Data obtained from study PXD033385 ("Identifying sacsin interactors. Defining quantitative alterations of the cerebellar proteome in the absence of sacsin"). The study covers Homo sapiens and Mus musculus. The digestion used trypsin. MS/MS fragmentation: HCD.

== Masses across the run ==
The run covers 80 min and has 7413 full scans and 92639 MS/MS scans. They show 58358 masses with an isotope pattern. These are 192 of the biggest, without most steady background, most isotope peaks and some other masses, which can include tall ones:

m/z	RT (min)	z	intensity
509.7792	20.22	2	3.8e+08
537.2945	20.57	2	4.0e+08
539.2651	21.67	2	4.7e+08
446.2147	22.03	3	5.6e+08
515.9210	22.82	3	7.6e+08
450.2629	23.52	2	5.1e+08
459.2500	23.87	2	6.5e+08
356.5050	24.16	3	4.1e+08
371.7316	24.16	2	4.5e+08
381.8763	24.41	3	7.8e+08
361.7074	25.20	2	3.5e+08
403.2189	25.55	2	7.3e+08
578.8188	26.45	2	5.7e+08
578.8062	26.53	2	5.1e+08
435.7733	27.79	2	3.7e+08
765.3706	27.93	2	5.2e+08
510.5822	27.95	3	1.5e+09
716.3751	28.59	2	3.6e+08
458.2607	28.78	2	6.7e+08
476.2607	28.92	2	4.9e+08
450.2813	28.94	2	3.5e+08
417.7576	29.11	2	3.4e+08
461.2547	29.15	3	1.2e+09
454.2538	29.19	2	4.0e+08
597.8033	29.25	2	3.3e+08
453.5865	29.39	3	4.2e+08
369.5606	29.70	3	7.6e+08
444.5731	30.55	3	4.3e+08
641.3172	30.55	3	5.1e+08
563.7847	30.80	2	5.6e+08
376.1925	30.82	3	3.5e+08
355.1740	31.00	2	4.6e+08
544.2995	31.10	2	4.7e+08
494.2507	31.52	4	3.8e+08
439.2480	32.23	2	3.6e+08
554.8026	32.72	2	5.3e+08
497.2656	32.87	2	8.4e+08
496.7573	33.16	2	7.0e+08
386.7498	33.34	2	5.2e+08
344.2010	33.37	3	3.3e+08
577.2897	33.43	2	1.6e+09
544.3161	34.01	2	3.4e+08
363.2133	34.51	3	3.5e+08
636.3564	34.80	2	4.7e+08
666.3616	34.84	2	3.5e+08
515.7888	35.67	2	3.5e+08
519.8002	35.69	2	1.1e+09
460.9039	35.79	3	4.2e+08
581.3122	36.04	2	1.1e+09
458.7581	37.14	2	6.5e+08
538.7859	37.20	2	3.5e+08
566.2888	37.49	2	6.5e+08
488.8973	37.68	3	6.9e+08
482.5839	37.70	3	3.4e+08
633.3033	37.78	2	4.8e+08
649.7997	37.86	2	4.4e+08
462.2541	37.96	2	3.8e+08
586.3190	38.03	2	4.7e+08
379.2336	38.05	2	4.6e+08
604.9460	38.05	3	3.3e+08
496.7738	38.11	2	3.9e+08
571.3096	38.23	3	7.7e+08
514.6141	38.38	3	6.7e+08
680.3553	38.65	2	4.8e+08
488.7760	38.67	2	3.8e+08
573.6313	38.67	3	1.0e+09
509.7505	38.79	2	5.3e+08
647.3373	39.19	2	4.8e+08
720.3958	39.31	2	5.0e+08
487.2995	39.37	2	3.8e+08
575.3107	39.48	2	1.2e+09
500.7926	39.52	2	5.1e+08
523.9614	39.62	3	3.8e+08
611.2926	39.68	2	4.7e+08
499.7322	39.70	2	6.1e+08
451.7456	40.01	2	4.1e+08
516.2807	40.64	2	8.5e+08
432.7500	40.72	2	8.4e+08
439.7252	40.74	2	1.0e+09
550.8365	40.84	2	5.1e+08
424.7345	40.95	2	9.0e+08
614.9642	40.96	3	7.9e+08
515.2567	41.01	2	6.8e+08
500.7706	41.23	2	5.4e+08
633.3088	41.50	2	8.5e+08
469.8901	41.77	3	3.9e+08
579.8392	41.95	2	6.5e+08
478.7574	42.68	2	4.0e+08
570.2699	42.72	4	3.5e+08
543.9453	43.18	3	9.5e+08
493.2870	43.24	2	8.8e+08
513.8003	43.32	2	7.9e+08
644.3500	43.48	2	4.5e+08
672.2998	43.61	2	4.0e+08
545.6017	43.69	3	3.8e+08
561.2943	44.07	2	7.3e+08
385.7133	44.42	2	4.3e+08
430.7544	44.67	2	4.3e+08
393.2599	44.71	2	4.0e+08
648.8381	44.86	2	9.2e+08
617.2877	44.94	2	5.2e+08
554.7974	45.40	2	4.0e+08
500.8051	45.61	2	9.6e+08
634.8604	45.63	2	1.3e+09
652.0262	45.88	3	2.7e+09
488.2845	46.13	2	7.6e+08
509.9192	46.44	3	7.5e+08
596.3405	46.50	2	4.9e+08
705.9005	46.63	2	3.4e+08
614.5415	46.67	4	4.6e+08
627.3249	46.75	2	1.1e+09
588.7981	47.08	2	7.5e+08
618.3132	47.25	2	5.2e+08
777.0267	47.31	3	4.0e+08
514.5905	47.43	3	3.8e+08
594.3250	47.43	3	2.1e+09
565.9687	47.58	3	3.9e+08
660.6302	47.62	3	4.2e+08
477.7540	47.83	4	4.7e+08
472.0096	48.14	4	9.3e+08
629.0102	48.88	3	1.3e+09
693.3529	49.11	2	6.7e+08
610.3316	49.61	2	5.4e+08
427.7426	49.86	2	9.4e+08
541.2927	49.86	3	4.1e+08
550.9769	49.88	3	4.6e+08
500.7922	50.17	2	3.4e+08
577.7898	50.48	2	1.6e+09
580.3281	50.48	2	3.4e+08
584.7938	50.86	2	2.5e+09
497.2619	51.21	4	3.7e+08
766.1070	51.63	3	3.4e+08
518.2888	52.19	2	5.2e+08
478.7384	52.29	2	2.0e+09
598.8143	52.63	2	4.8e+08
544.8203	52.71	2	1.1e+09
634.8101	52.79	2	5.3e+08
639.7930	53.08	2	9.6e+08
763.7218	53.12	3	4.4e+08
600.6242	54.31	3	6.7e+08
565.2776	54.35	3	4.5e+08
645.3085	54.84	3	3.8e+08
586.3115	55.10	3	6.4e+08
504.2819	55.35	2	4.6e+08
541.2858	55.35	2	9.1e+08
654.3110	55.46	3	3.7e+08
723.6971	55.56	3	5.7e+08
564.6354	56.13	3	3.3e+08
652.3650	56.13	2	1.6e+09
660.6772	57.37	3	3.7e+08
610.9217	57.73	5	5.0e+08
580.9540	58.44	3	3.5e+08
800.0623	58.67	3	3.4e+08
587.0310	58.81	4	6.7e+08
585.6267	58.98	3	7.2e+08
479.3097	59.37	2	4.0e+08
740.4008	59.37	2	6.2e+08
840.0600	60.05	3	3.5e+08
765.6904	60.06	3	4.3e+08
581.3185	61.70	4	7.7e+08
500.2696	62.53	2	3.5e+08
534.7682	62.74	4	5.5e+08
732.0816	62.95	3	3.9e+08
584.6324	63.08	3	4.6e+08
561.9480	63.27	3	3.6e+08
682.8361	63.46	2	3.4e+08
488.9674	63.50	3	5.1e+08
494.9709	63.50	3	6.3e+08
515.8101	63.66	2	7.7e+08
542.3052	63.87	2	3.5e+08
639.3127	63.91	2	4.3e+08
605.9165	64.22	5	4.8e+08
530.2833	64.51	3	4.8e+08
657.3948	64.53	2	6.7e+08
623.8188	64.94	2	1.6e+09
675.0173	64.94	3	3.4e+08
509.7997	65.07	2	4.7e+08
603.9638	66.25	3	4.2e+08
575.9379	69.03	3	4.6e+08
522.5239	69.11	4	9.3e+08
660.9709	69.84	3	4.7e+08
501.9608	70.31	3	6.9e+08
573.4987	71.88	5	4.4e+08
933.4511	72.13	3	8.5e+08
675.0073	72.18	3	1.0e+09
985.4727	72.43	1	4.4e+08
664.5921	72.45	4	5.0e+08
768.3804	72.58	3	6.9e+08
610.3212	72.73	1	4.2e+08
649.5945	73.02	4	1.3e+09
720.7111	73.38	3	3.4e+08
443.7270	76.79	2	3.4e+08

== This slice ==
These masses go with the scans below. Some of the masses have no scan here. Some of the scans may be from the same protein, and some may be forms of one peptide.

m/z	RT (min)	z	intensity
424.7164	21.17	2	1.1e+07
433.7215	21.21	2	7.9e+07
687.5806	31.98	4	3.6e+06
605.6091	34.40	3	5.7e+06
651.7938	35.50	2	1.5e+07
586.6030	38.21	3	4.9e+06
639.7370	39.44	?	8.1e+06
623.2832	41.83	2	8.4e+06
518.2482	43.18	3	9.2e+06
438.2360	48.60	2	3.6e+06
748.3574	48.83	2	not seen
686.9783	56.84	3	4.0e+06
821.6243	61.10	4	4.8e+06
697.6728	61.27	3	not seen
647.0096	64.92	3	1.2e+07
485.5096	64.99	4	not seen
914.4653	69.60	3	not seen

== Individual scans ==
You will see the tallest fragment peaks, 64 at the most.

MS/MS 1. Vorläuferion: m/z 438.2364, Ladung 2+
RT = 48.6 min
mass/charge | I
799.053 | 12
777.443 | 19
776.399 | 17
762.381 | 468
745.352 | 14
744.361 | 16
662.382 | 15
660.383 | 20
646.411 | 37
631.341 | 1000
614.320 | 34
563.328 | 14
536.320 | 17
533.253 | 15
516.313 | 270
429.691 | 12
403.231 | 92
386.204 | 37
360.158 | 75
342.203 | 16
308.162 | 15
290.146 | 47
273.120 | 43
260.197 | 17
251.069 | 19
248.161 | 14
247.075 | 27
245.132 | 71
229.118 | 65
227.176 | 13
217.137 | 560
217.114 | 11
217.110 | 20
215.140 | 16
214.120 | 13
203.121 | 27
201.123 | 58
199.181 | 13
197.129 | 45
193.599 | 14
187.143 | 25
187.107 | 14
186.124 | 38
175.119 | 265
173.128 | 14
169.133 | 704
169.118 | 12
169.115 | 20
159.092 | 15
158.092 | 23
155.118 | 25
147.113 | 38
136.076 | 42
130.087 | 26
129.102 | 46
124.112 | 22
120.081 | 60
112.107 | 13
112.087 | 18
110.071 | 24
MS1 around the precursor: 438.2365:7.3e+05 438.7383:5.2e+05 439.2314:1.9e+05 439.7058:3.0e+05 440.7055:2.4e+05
Putative IDs:
1. LMDLLDR: probable
Protein: Rap1 GTPase-GDP dissociation stimulator 1 (Rap1gds1, E9Q912)
Matched peaks: y5 = 631.341, a2 = 217.137, y6 = 762.381, y4 = 516.313, y1 = 175.119, y3 = 403.231, b3 = 360.158, b2 = 245.132, internal DL = 229.118, internal DL-CO = 201.123, y2 = 290.146, y2-NH3 = 273.120, y3-NH3 = 386.204, y5-NH3 = 614.320, internal MD = 247.075, y1-NH3 = 158.092, imm R-NH3 = 112.087, internal DLL = 342.203, y6-NH3 = 745.352, internal LL = 227.176, internal LL-CO = 199.181

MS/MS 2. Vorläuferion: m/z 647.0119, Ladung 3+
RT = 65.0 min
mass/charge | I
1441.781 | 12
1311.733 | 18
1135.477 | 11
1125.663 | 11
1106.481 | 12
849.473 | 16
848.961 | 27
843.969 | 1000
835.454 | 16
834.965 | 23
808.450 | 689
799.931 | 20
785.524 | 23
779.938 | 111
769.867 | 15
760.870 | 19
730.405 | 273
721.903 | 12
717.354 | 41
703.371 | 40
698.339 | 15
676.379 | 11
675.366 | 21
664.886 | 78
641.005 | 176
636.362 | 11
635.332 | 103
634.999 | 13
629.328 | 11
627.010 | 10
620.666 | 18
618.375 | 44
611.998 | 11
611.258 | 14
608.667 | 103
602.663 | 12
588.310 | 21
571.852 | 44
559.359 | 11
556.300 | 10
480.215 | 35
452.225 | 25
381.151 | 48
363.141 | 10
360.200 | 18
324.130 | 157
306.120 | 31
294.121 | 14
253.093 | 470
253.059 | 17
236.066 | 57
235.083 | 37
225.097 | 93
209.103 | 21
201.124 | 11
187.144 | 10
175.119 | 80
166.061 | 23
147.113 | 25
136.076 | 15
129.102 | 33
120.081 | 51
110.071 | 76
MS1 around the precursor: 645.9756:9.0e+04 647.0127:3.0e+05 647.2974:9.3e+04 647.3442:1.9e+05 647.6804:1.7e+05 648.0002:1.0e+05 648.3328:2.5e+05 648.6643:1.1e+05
Putative IDs:
1. DHAGVMGESNRLLSALIR: secure
Protein: Rap1 GTPase-GDP dissociation stimulator 1 (Rap1gds1, E9Q912)
Matched peaks: y16++ = 843.969, y15++ = 808.450, b2 = 253.093, y13++ = 730.405, precursor-H2O+++ = 641.005, b3 = 324.130, y14++ = 779.938, y17+++ = 608.667, a2 = 225.097, y1 = 175.119, y12++ = 664.886, imm H = 110.071, b4 = 381.151, y10++ = 571.852, b2-H2O = 235.083, b5 = 480.215, b3-H2O = 306.120, a5 = 452.225, y16-H2O++ = 834.965, y7 = 785.524, internal HA = 209.103, y15-NH3++ = 799.931, b15-H2O++ = 760.870, y12-NH3 = 1311.733, y16-NH3++ = 835.454, b15++ = 769.867, b6 = 611.258, y13-H2O = 1441.781, internal LS = 201.124, y5 = 559.359, y10-NH3 = 1125.663, b4-H2O = 363.141

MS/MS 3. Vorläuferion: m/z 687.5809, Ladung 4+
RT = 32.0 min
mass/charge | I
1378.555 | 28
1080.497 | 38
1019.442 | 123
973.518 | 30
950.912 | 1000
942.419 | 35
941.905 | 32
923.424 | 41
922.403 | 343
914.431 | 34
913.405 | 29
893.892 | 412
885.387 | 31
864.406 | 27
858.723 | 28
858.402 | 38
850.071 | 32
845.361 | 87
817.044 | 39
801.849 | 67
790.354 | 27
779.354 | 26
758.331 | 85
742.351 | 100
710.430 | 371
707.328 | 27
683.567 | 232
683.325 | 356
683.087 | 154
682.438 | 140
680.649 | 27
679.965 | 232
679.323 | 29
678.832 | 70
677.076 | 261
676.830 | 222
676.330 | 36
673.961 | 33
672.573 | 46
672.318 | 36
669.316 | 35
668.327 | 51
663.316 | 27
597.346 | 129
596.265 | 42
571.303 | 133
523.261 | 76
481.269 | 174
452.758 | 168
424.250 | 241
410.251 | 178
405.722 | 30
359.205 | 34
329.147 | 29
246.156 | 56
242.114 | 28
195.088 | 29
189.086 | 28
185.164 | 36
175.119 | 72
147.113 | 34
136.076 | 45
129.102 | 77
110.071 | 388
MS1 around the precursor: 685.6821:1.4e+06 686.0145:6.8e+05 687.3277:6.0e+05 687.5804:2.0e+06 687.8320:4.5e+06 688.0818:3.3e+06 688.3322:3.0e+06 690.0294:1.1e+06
Putative IDs: unknown

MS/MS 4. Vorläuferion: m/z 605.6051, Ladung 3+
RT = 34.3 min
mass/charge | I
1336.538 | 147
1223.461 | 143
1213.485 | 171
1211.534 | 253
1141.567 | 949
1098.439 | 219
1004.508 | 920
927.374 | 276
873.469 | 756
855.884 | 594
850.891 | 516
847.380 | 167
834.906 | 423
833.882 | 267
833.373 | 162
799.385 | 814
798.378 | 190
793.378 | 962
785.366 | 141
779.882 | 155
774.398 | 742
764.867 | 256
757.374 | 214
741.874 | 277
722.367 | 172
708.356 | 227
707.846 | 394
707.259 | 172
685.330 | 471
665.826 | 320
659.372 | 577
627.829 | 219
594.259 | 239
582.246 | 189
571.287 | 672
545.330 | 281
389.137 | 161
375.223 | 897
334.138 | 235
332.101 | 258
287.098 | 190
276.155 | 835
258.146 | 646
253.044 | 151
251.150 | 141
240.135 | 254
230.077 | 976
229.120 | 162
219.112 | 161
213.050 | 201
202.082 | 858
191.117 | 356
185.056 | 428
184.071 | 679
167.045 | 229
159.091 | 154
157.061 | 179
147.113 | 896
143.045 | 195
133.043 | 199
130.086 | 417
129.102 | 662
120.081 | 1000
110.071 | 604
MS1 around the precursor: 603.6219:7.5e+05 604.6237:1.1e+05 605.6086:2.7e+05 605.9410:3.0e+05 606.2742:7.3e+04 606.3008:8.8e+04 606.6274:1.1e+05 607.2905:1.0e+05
Putative IDs:
1. NDGNC[+57.0215]IHMVDNGIVEK: probable
Protein: Rap1 GTPase-GDP dissociation stimulator 1 (Rap1gds1, E9Q912)
Matched peaks: b2 = 230.077, y14++ = 793.378, y10 = 1141.567, y9 = 1004.508, y3 = 375.223, y1 = 147.113, a2 = 202.082, y2 = 276.155, y8 = 873.469, y7 = 774.398, y10++ = 571.287, y1-H2O = 129.102, y2-H2O = 258.146, imm H = 110.071, y6 = 659.372, y15++ = 850.891, y1-NH3 = 130.086, y12++ = 707.846, y5 = 545.330, internal GNC[+57.0215] = 332.101, y13++ = 764.867, y11++ = 627.829, y7-NH3 = 757.374, b2-NH3 = 213.050, imm C(cam) = 133.043, b3 = 287.098, internal VE = 229.120, internal IH = 251.150

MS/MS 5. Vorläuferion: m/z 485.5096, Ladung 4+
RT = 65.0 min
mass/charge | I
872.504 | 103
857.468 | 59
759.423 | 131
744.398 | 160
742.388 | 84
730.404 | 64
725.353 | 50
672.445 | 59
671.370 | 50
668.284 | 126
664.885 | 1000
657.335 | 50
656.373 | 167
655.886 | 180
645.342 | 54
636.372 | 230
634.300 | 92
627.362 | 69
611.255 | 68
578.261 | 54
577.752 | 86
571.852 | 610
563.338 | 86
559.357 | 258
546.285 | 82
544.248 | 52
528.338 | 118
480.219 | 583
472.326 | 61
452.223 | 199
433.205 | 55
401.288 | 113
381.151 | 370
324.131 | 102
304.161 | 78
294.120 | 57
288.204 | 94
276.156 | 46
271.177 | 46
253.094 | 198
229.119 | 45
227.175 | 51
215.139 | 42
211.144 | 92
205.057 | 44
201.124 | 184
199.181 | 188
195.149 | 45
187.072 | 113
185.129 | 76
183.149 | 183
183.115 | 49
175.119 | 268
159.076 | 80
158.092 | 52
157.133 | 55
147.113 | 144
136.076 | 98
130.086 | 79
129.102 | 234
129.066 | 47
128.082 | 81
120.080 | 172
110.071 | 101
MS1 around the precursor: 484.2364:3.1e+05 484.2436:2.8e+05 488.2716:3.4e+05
The same neutral mass as scan 2, at another charge and at about the same time. Shared peaks include that scan's b4, b5, b6, y1, y5, y10++, y12++ and y13++.
Putative IDs:
1. DHAGVMGESNRLLSALIR: secure
Protein: Rap1 GTPase-GDP dissociation stimulator 1 (Rap1gds1, E9Q912)
Matched peaks: y12++ = 664.885, y10++ = 571.852, b5 = 480.219, b4 = 381.151, y1 = 175.119, y5 = 559.357, y11++ = 636.372, a5 = 452.223, b2 = 253.094, internal LL-CO = 199.181, internal LS = 201.124, y12-H2O++ = 655.886, y12-NH3++ = 656.373, b7 = 668.284, y9++ = 528.338, internal GE = 187.072, y3 = 401.288, b3 = 324.131, imm H = 110.071, y2 = 288.204, b12++ = 634.300, b11++ = 577.752, y10-NH3++ = 563.338, internal SA = 159.076, internal AL = 185.129, y11-H2O++ = 627.362, b6 = 611.255, y13++ = 730.404, y4 = 472.326, y6 = 672.445, internal AL-CO = 157.133, y1-NH3 = 158.092, internal LL = 227.175, b14-H2O++ = 725.353, internal LS-H2O = 183.115, internal AG = 129.066, y2-NH3 = 271.177

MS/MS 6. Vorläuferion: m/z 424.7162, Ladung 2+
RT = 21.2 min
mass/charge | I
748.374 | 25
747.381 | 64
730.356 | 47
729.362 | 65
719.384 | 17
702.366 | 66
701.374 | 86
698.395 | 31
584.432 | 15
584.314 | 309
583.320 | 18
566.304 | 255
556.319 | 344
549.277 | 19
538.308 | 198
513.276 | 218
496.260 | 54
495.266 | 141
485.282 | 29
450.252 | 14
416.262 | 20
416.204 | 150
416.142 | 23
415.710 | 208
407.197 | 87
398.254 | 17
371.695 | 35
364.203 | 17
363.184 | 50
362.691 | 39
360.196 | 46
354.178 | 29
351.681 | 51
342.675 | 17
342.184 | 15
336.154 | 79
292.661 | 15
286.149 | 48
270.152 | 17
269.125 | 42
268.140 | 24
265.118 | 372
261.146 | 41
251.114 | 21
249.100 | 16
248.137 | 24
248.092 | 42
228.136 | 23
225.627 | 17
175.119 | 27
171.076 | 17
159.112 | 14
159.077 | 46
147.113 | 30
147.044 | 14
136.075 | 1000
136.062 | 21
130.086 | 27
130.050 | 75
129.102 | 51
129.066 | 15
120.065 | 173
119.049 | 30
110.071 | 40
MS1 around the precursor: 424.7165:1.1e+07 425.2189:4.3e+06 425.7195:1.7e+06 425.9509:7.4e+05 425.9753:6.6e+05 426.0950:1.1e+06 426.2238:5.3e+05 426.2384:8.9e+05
Putative IDs:
1. ERLNAYT[-18.0106]: probable
Protein: Neuronal membrane glycoprotein M6-a (Gpm6a, P35802)
Matched peaks: imm Y = 136.075, y2 = 265.118, a5 = 556.319, b5 = 584.314, b5-H2O = 566.304, b4 = 513.276, precursor-H2O++ = 415.710, precursor-NH3++ = 416.204, b4-H2O = 495.266, y6-H2O = 701.374, y3 = 336.154, y6-NH3 = 702.366, b6-H2O = 729.362, b6 = 747.381, b4-NH3 = 496.260, y6-NH3++ = 351.681, b2 = 286.149, b6-NH3 = 730.356, y6++ = 360.196, b2-NH3 = 269.125, a4 = 485.282, b2-H2O = 268.140, b4-H2O++ = 248.137, internal LN = 228.136, y6 = 719.384, b5++ = 292.661

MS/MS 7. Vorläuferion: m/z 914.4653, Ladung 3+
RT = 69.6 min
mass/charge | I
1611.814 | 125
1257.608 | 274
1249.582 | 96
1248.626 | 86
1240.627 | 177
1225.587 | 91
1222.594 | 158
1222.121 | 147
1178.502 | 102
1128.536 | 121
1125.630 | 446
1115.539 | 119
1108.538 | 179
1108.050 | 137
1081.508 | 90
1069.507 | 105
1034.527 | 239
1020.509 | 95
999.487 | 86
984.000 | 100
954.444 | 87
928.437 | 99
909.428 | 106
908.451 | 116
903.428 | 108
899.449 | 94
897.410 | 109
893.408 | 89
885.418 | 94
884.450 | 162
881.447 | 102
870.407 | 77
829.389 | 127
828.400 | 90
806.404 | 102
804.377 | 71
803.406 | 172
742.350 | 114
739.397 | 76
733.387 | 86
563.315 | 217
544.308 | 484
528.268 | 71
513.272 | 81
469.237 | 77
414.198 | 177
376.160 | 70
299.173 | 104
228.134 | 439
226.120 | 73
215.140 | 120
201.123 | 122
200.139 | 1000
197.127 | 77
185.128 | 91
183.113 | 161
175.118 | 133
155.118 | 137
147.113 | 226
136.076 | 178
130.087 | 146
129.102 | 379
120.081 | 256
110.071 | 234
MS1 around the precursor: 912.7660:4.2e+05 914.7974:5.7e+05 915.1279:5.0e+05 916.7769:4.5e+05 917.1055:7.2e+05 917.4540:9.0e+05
Putative IDs:
1. NIADLM[+15.9949]TQAGVEELDPENKIPTAQK: probable
Protein: Heat shock factor-binding protein 1 (Hsbp1, Q9CQZ1)
Matched peaks: a2 = 200.139, y5 = 544.308, y10 = 1125.630, b2 = 228.134, y1-H2O = 129.102, y23++ = 1257.608, y19++ = 1034.527, y1 = 147.113, y10++ = 563.315, b4 = 414.198, y16++ = 884.450, y22++ = 1222.121, y1-NH3 = 130.087, y20++ = 1108.050, y14 = 1611.814, precursor-H2O+++ = 908.451, b8 = 903.428, b3 = 299.173, y14++ = 806.404, y18++ = 984.000, b8-H2O = 885.418, internal IA = 185.128, b23-NH3++ = 1225.587, y13-NH3++ = 733.387, y23-H2O++ = 1248.626, internal PENK = 469.237

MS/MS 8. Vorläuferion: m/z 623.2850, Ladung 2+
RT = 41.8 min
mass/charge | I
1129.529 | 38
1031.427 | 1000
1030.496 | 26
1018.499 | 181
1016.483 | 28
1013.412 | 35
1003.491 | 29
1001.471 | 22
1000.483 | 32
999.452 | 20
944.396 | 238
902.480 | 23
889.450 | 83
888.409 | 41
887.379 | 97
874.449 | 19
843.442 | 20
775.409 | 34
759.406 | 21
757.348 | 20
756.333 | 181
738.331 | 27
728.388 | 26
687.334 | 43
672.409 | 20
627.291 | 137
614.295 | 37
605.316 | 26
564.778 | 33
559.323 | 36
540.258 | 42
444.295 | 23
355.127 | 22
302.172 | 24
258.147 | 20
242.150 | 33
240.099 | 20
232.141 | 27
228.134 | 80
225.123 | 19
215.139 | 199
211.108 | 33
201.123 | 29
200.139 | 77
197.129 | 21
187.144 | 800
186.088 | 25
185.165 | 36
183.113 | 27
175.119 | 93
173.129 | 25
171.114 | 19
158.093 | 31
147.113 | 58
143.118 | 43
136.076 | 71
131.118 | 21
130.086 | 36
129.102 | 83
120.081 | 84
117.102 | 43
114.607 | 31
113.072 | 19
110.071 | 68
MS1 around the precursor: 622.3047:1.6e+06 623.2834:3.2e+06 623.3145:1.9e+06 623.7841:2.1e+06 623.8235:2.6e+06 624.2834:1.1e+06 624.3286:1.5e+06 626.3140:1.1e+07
Putative IDs:
1. TLSGMESYCVR: secure
Protein: T-complex protein 1 subunit delta (Cct4, P80315)
Matched peaks: y9 = 1031.427, a2 = 187.144, y8 = 944.396, b2 = 215.139, y6 = 756.333, y5 = 627.291, y7 = 887.379, y1 = 175.119, imm Y = 136.076, y4 = 540.258, y9-H2O = 1013.412, y1-NH3 = 158.093, internal LS = 201.123, y6-H2O = 738.331, internal LS-H2O = 183.113, internal LS-CO = 173.129, b3 = 302.172, b2-H2O = 197.129, internal LSG = 258.147

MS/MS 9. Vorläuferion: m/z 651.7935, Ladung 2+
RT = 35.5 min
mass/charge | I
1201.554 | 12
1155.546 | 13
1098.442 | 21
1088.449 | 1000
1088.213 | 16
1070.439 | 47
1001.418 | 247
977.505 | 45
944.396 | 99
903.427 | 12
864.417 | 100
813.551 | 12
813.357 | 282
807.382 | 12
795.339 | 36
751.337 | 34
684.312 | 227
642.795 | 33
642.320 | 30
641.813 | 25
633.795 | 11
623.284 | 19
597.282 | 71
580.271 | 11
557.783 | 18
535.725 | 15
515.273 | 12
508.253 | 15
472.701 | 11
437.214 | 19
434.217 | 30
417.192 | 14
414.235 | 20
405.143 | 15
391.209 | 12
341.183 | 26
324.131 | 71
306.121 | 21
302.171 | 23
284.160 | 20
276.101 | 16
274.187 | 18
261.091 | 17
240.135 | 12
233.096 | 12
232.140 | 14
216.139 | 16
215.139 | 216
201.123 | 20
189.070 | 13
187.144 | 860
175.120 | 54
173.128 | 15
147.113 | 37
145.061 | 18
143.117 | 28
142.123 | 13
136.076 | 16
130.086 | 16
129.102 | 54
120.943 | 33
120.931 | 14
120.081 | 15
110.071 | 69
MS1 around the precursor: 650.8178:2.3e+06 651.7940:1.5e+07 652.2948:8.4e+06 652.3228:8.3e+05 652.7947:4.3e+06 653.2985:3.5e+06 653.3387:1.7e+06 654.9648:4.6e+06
Relative to scan 8, the neutral mass is about 57.02 Da heavier. Recurring here: that scan's b2, b3 and y1. Shifted by that mass: that scan's y4 to 597.282, y5 to 684.312, y6 to 813.357, y7 to 944.396, y8 to 1001.418.
Putative IDs:
1. TLSGMESYC[+57.0215]VR: secure
Protein: T-complex protein 1 subunit delta (Cct4, P80315)
Matched peaks: y9 = 1088.449, a2 = 187.144, y6 = 813.357, y8 = 1001.418, y5 = 684.312, b2 = 215.139, y7 = 944.396, y4 = 597.282, y1 = 175.120, y9-H2O = 1070.439, y6-H2O = 795.339, y3 = 434.217, b4-H2O = 341.183, b3 = 302.171, internal LS = 201.123, b3-H2O = 284.160, internal SG = 145.061, y2 = 274.187, internal ME = 261.091, imm Y = 136.076, internal SGM = 276.101, y9-H2O++ = 535.725, internal LS-CO = 173.128, internal SGME = 405.143, y3-NH3 = 417.192, internal GM = 189.070, internal ME-CO = 233.096, y7++ = 472.701

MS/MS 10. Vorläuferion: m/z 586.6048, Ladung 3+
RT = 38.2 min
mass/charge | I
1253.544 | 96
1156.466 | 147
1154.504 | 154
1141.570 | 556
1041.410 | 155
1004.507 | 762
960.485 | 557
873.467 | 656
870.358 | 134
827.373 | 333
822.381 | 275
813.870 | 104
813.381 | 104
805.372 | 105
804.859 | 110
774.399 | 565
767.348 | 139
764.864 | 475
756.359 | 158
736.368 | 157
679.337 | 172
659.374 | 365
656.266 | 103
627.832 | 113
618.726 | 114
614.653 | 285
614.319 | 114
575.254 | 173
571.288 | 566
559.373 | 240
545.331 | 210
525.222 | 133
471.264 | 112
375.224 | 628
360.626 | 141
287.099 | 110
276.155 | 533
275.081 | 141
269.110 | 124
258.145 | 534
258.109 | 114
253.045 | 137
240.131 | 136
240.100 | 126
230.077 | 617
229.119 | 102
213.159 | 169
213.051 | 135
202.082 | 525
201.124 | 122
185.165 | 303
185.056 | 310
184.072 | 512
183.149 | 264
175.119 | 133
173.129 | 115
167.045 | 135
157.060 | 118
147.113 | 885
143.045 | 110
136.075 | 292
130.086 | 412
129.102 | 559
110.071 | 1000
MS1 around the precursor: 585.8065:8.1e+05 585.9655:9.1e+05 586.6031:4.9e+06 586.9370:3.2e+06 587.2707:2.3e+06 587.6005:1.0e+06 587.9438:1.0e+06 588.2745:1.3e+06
Relative to scan 4, the neutral mass is about 57.00 Da lighter. The peaks in common include that scan's y5, y6, y7, y8, y9, y10, y10++ and y11++. Shifted by that mass, divided by the ion's charge: that scan's y12++ to 679.337, y14++ to 764.864, y15++ to 822.381.
Putative IDs:
1. NDGNCIHMVDNGIVEK: secure
Protein: Rap1 GTPase-GDP dissociation stimulator 1 (Rap1gds1, E9Q912)
Matched peaks: imm H = 110.071, y1 = 147.113, y9 = 1004.507, y8 = 873.467, y3 = 375.224, b2 = 230.077, y10++ = 571.288, y7 = 774.399, y1-H2O = 129.102, y10 = 1141.570, y2-H2O = 258.145, y2 = 276.155, a2 = 202.082, y14++ = 764.864, y1-NH3 = 130.086, y6 = 659.374, internal IV-CO = 185.165, y15++ = 822.381, y5 = 545.331, y12++ = 679.337, internal IV = 213.159, y14-NH3++ = 756.359, internal GNC = 275.081, b2-NH3 = 213.051, internal VE-CO = 201.124, y11++ = 627.832, b3 = 287.099, y15-H2O++ = 813.381, y15-NH3++ = 813.870, internal VE = 229.119

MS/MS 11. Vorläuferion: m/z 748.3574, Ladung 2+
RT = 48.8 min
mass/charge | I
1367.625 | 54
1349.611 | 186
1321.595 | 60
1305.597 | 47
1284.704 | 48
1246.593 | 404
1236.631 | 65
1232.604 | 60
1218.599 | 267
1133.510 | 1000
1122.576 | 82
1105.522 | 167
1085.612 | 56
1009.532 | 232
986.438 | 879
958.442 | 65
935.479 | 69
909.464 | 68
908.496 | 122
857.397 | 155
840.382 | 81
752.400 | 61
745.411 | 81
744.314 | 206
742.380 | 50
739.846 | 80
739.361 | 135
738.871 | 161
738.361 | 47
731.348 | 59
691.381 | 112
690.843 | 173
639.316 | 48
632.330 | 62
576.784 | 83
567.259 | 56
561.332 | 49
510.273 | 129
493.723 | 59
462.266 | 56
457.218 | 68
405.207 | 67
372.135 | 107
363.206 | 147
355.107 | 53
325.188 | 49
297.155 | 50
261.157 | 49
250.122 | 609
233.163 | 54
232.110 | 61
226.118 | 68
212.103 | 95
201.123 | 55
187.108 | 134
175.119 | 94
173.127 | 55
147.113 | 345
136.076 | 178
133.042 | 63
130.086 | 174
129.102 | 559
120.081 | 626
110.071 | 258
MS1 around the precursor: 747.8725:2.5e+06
Putative IDs:
1. DVEREDIEFICK: secure
Protein: T-complex protein 1 subunit delta (Cct4, P80315)
Matched peaks: b9 = 1133.510, b8 = 986.438, imm F = 120.081, y2 = 250.122, y1-H2O = 129.102, b10 = 1246.593, y1 = 147.113, a10 = 1218.599, b6 = 744.314, b11 = 1349.611, y1-NH3 = 130.086, y11++ = 690.843, b7 = 857.397, y3 = 363.206, a2 = 187.108, y4 = 510.273, y9++ = 576.784, precursor-NH3++ = 739.846, a8 = 958.442, y6 = 752.400, y2-H2O = 232.110, b8++ = 493.723, b9++ = 567.259, internal FI-CO = 233.163, internal FI = 261.157, y5 = 639.316

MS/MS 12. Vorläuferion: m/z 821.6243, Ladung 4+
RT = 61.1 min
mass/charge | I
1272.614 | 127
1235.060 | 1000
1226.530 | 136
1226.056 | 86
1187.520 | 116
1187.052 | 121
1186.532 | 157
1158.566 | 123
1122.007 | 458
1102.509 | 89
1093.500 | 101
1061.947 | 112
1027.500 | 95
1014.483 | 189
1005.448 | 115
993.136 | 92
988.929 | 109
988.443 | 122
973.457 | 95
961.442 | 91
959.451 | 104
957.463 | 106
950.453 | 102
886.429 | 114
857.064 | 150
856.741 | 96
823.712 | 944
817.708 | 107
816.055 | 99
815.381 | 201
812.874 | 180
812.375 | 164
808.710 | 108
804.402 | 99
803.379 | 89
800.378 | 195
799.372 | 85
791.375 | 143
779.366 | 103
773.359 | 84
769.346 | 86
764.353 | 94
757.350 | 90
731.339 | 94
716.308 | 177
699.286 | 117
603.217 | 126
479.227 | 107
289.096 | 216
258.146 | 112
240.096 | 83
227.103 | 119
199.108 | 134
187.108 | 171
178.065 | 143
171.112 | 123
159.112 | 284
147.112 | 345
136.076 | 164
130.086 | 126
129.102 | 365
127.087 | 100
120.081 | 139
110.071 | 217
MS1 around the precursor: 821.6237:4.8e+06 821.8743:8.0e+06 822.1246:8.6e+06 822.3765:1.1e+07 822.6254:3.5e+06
Putative IDs:
1. C[+57.0215]QQEGLVPEGSADEERDHWQQFYFLSK: probable
Protein: F-box only protein 2 (Fbxo2, Q80UW2)
Matched peaks: y20++ = 1235.060, y20+++ = 823.712, y18++ = 1122.007, y1-H2O = 129.102, y1 = 147.112, imm H = 110.071, b2 = 289.096, b7 = 815.381, y15++ = 1014.483, b6 = 716.308, imm Y = 136.076, y19++ = 1186.532, imm F = 120.081, y20-NH3++ = 1226.530, internal PE-CO = 199.108, y1-NH3 = 130.086, b5 = 603.217, internal GL = 171.112, internal PE = 227.103, b6-NH3 = 699.286, y15-H2O++ = 1005.448, y17++ = 1093.500, y21+++ = 856.741, y20-H2O++ = 1226.056

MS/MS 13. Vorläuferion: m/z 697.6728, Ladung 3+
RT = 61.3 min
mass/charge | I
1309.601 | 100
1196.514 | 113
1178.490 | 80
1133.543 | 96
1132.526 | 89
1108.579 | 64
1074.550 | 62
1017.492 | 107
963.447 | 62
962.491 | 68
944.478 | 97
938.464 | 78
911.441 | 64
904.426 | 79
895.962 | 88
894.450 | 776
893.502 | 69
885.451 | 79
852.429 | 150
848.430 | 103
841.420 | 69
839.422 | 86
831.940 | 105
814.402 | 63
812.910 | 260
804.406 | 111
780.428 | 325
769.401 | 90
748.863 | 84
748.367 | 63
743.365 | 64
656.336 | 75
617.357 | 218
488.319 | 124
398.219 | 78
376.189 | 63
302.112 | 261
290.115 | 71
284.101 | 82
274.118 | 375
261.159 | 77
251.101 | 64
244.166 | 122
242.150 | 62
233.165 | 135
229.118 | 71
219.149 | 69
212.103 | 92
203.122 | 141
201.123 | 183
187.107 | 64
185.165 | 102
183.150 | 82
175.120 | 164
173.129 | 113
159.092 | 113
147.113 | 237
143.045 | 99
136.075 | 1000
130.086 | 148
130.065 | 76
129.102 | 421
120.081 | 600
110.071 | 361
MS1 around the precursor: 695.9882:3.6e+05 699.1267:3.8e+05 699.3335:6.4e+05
Putative IDs:
1. DWYSGRTDAGSLYELTVR isolated at M+2: secure
Protein: F-box only protein 2 (Fbxo2, Q80UW2)
Matched peaks: imm Y = 136.075, y16++ = 894.450, a2 = 274.118, y6 = 780.428, b2 = 302.112, y15++ = 812.910, y5 = 617.357, internal SL = 201.123, y1 = 175.120, y4 = 488.319, internal SL-CO = 173.129, imm W = 159.092, b11 = 1196.514, y15-NH3++ = 804.406, b12 = 1309.601, y14++ = 769.401, b2-H2O = 284.101, b11-H2O = 1178.490, y16-H2O++ = 885.451, y7 = 893.502, y10 = 1108.579, internal YS = 251.101

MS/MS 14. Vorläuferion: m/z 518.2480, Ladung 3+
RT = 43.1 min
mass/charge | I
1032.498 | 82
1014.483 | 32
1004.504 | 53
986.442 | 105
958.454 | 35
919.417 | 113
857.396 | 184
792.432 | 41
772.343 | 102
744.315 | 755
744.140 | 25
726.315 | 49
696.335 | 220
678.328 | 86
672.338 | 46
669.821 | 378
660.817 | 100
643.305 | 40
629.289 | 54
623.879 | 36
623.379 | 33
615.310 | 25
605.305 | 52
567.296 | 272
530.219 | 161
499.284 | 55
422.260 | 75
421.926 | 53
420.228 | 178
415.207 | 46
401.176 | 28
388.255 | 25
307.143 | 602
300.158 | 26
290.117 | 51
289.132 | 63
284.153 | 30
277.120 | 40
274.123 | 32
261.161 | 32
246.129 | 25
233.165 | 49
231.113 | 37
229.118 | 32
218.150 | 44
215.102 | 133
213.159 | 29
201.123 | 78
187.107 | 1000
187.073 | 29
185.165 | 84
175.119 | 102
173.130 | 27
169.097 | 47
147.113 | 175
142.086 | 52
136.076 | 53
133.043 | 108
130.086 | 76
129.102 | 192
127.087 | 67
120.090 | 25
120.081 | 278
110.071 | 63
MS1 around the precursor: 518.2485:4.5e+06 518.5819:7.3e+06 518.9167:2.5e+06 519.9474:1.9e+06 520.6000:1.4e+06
Relative to scan 11, this peptide measures about 57.02 Da heavier. Shared peaks include that scan's b6, b7, b8 and y1. Shifted by that mass, divided by the ion's charge: that scan's y2 to 307.143, y3 to 420.228, y4 to 567.296, y5 to 696.335, y9++ to 605.305.
Putative IDs:
1. DVEREDIEFIC[+57.0215]K: secure
Protein: T-complex protein 1 subunit delta (Cct4, P80315)
Matched peaks: a2 = 187.107, b6 = 744.315, y2 = 307.143, y10++ = 669.821, imm F = 120.081, y4 = 567.296, y5 = 696.335, y1-H2O = 129.102, b7 = 857.396, y3 = 420.228, y1 = 147.113, internal ERED = 530.219, b2 = 215.102, imm C(cam) = 133.043, b8 = 986.442, y10-H2O++ = 660.817, y5-H2O = 678.328, internal VE-CO = 201.123, y1-NH3 = 130.086, y2-H2O = 289.132, b5 = 629.289, y9++ = 605.305, y2-NH3 = 290.117, internal FI-CO = 233.165, internal EF = 277.120, internal IC[+57.0215] = 274.123, internal FI = 261.161, internal VE = 229.118, y4++ = 284.153, internal RED = 401.176, internal IC[+57.0215]-CO = 246.129

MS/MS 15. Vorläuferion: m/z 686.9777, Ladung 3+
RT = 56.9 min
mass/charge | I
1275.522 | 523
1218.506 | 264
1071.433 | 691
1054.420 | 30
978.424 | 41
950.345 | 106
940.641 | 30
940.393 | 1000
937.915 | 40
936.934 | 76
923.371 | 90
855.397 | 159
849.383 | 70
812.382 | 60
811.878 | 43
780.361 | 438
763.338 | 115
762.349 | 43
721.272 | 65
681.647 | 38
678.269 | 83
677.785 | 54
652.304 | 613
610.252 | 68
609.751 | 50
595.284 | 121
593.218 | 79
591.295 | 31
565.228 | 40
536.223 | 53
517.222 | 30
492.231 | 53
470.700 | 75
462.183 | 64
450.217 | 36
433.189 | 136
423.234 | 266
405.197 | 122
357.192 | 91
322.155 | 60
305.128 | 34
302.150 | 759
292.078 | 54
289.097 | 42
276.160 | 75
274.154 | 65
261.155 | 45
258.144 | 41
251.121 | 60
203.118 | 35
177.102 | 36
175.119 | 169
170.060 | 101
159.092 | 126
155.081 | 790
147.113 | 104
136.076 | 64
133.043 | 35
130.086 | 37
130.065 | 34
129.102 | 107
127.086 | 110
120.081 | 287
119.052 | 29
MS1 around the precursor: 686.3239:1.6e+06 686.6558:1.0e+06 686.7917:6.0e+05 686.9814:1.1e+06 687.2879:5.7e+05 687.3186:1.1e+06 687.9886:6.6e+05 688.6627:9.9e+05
Putative IDs:
1. WYSPRDYIEEEVTDEK: probable
Protein: Rab3 GTPase-activating protein catalytic subunit (Rab3gap1, Q80UJ7)
Matched peaks: y14++ = 855.397, imm W = 159.092, y1-H2O = 129.102, y1 = 147.113, y15++ = 936.934, y2 = 276.160, y7 = 849.383, imm Y = 136.076, a2 = 322.155, y13++ isotope = 812.382, y4 = 492.231, y13++ = 811.878, y8 = 978.424, y2-H2O = 258.144, y1-NH3 = 130.086, y5 = 591.295

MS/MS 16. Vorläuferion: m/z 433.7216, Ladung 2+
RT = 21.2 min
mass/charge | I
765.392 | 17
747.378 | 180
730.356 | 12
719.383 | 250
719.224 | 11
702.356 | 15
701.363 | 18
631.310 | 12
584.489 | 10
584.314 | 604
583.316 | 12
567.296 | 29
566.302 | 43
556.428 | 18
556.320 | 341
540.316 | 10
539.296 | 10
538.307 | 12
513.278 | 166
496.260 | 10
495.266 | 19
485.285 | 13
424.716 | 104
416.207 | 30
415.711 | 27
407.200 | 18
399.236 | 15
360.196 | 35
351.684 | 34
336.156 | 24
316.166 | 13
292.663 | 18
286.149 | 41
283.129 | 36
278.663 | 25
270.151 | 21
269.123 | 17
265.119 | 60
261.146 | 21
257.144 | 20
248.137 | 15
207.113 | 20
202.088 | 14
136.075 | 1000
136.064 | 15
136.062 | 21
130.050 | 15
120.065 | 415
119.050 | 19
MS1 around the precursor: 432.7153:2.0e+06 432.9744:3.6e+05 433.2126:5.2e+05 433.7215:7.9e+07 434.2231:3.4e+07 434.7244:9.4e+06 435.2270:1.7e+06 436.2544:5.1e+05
Against scan 6, the neutral mass is about 18.01 Da heavier. The peaks in common include that scan's b2, b4, b5, b5++ and b6. Shifted by that mass: scan 6's y2 to 283.129.
Putative IDs:
1. ERLNAYT: secure
Protein: Neuronal membrane glycoprotein M6-a (Gpm6a, P35802)
Matched peaks: imm Y = 136.075, b5 = 584.314, y1 = 120.065, a5 = 556.320, y6-H2O = 719.383, b6 = 747.378, b4 = 513.278, precursor-H2O++ = 424.716, y2-H2O = 265.119, b5-H2O = 566.302, b2 = 286.149, y2 = 283.129, y6-H2O++ = 360.196, y3-H2O = 336.156, b4++ = 257.144, b4-H2O = 495.266, b5++ = 292.663, b2-NH3 = 269.123, b4-H2O++ = 248.137, b3 = 399.236, a4 = 485.285, b6-NH3 = 730.356

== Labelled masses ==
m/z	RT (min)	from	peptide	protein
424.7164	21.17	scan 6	ERLNAYT[-18.0106]	Gpm6a
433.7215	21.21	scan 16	ERLNAYT	Gpm6a
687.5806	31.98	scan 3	not assigned	-
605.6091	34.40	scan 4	NDGNC[+57.0215]IHMVDNGIVEK	Rap1gds1
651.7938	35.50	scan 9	TLSGMESYC[+57.0215]VR	Cct4
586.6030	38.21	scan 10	NDGNCIHMVDNGIVEK	Rap1gds1
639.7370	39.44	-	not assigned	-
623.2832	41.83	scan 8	TLSGMESYCVR	Cct4
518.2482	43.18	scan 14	DVEREDIEFIC[+57.0215]K	Cct4
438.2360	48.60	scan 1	LMDLLDR	Rap1gds1
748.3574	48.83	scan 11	DVEREDIEFICK	Cct4
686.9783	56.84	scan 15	WYSPRDYIEEEVTDEK	Rab3gap1
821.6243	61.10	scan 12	C[+57.0215]QQEGLVPEGSADEERDHWQQFYFLSK	Fbxo2
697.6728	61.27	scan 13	DWYSGRTDAGSLYELTVR isolated at M+2	Fbxo2
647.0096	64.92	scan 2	DHAGVMGESNRLLSALIR	Rap1gds1
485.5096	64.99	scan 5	DHAGVMGESNRLLSALIR	Rap1gds1
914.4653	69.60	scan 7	NIADLM[+15.9949]TQAGVEELDPENKIPTAQK	Hsbp1

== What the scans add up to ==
- Scans 1, 2, 4, 5 and 10: 3 peptides of Rap1 GTPase-GDP dissociation stimulator 1 (Rap1gds1, E9Q912). These scans cover residues 346-368 and 458-475 of its 607 residues.
- Scans 8, 9, 11 and 14: 2 peptides of T-complex protein 1 subunit delta (Cct4, P80315). These scans cover residues 327-338 and 442-452 of its 539 residues.
- Scans 12 and 13: 2 peptides of F-box only protein 2 (Fbxo2, Q80UW2). These scans cover residues 96-122 and 209-226 of its 297 residues.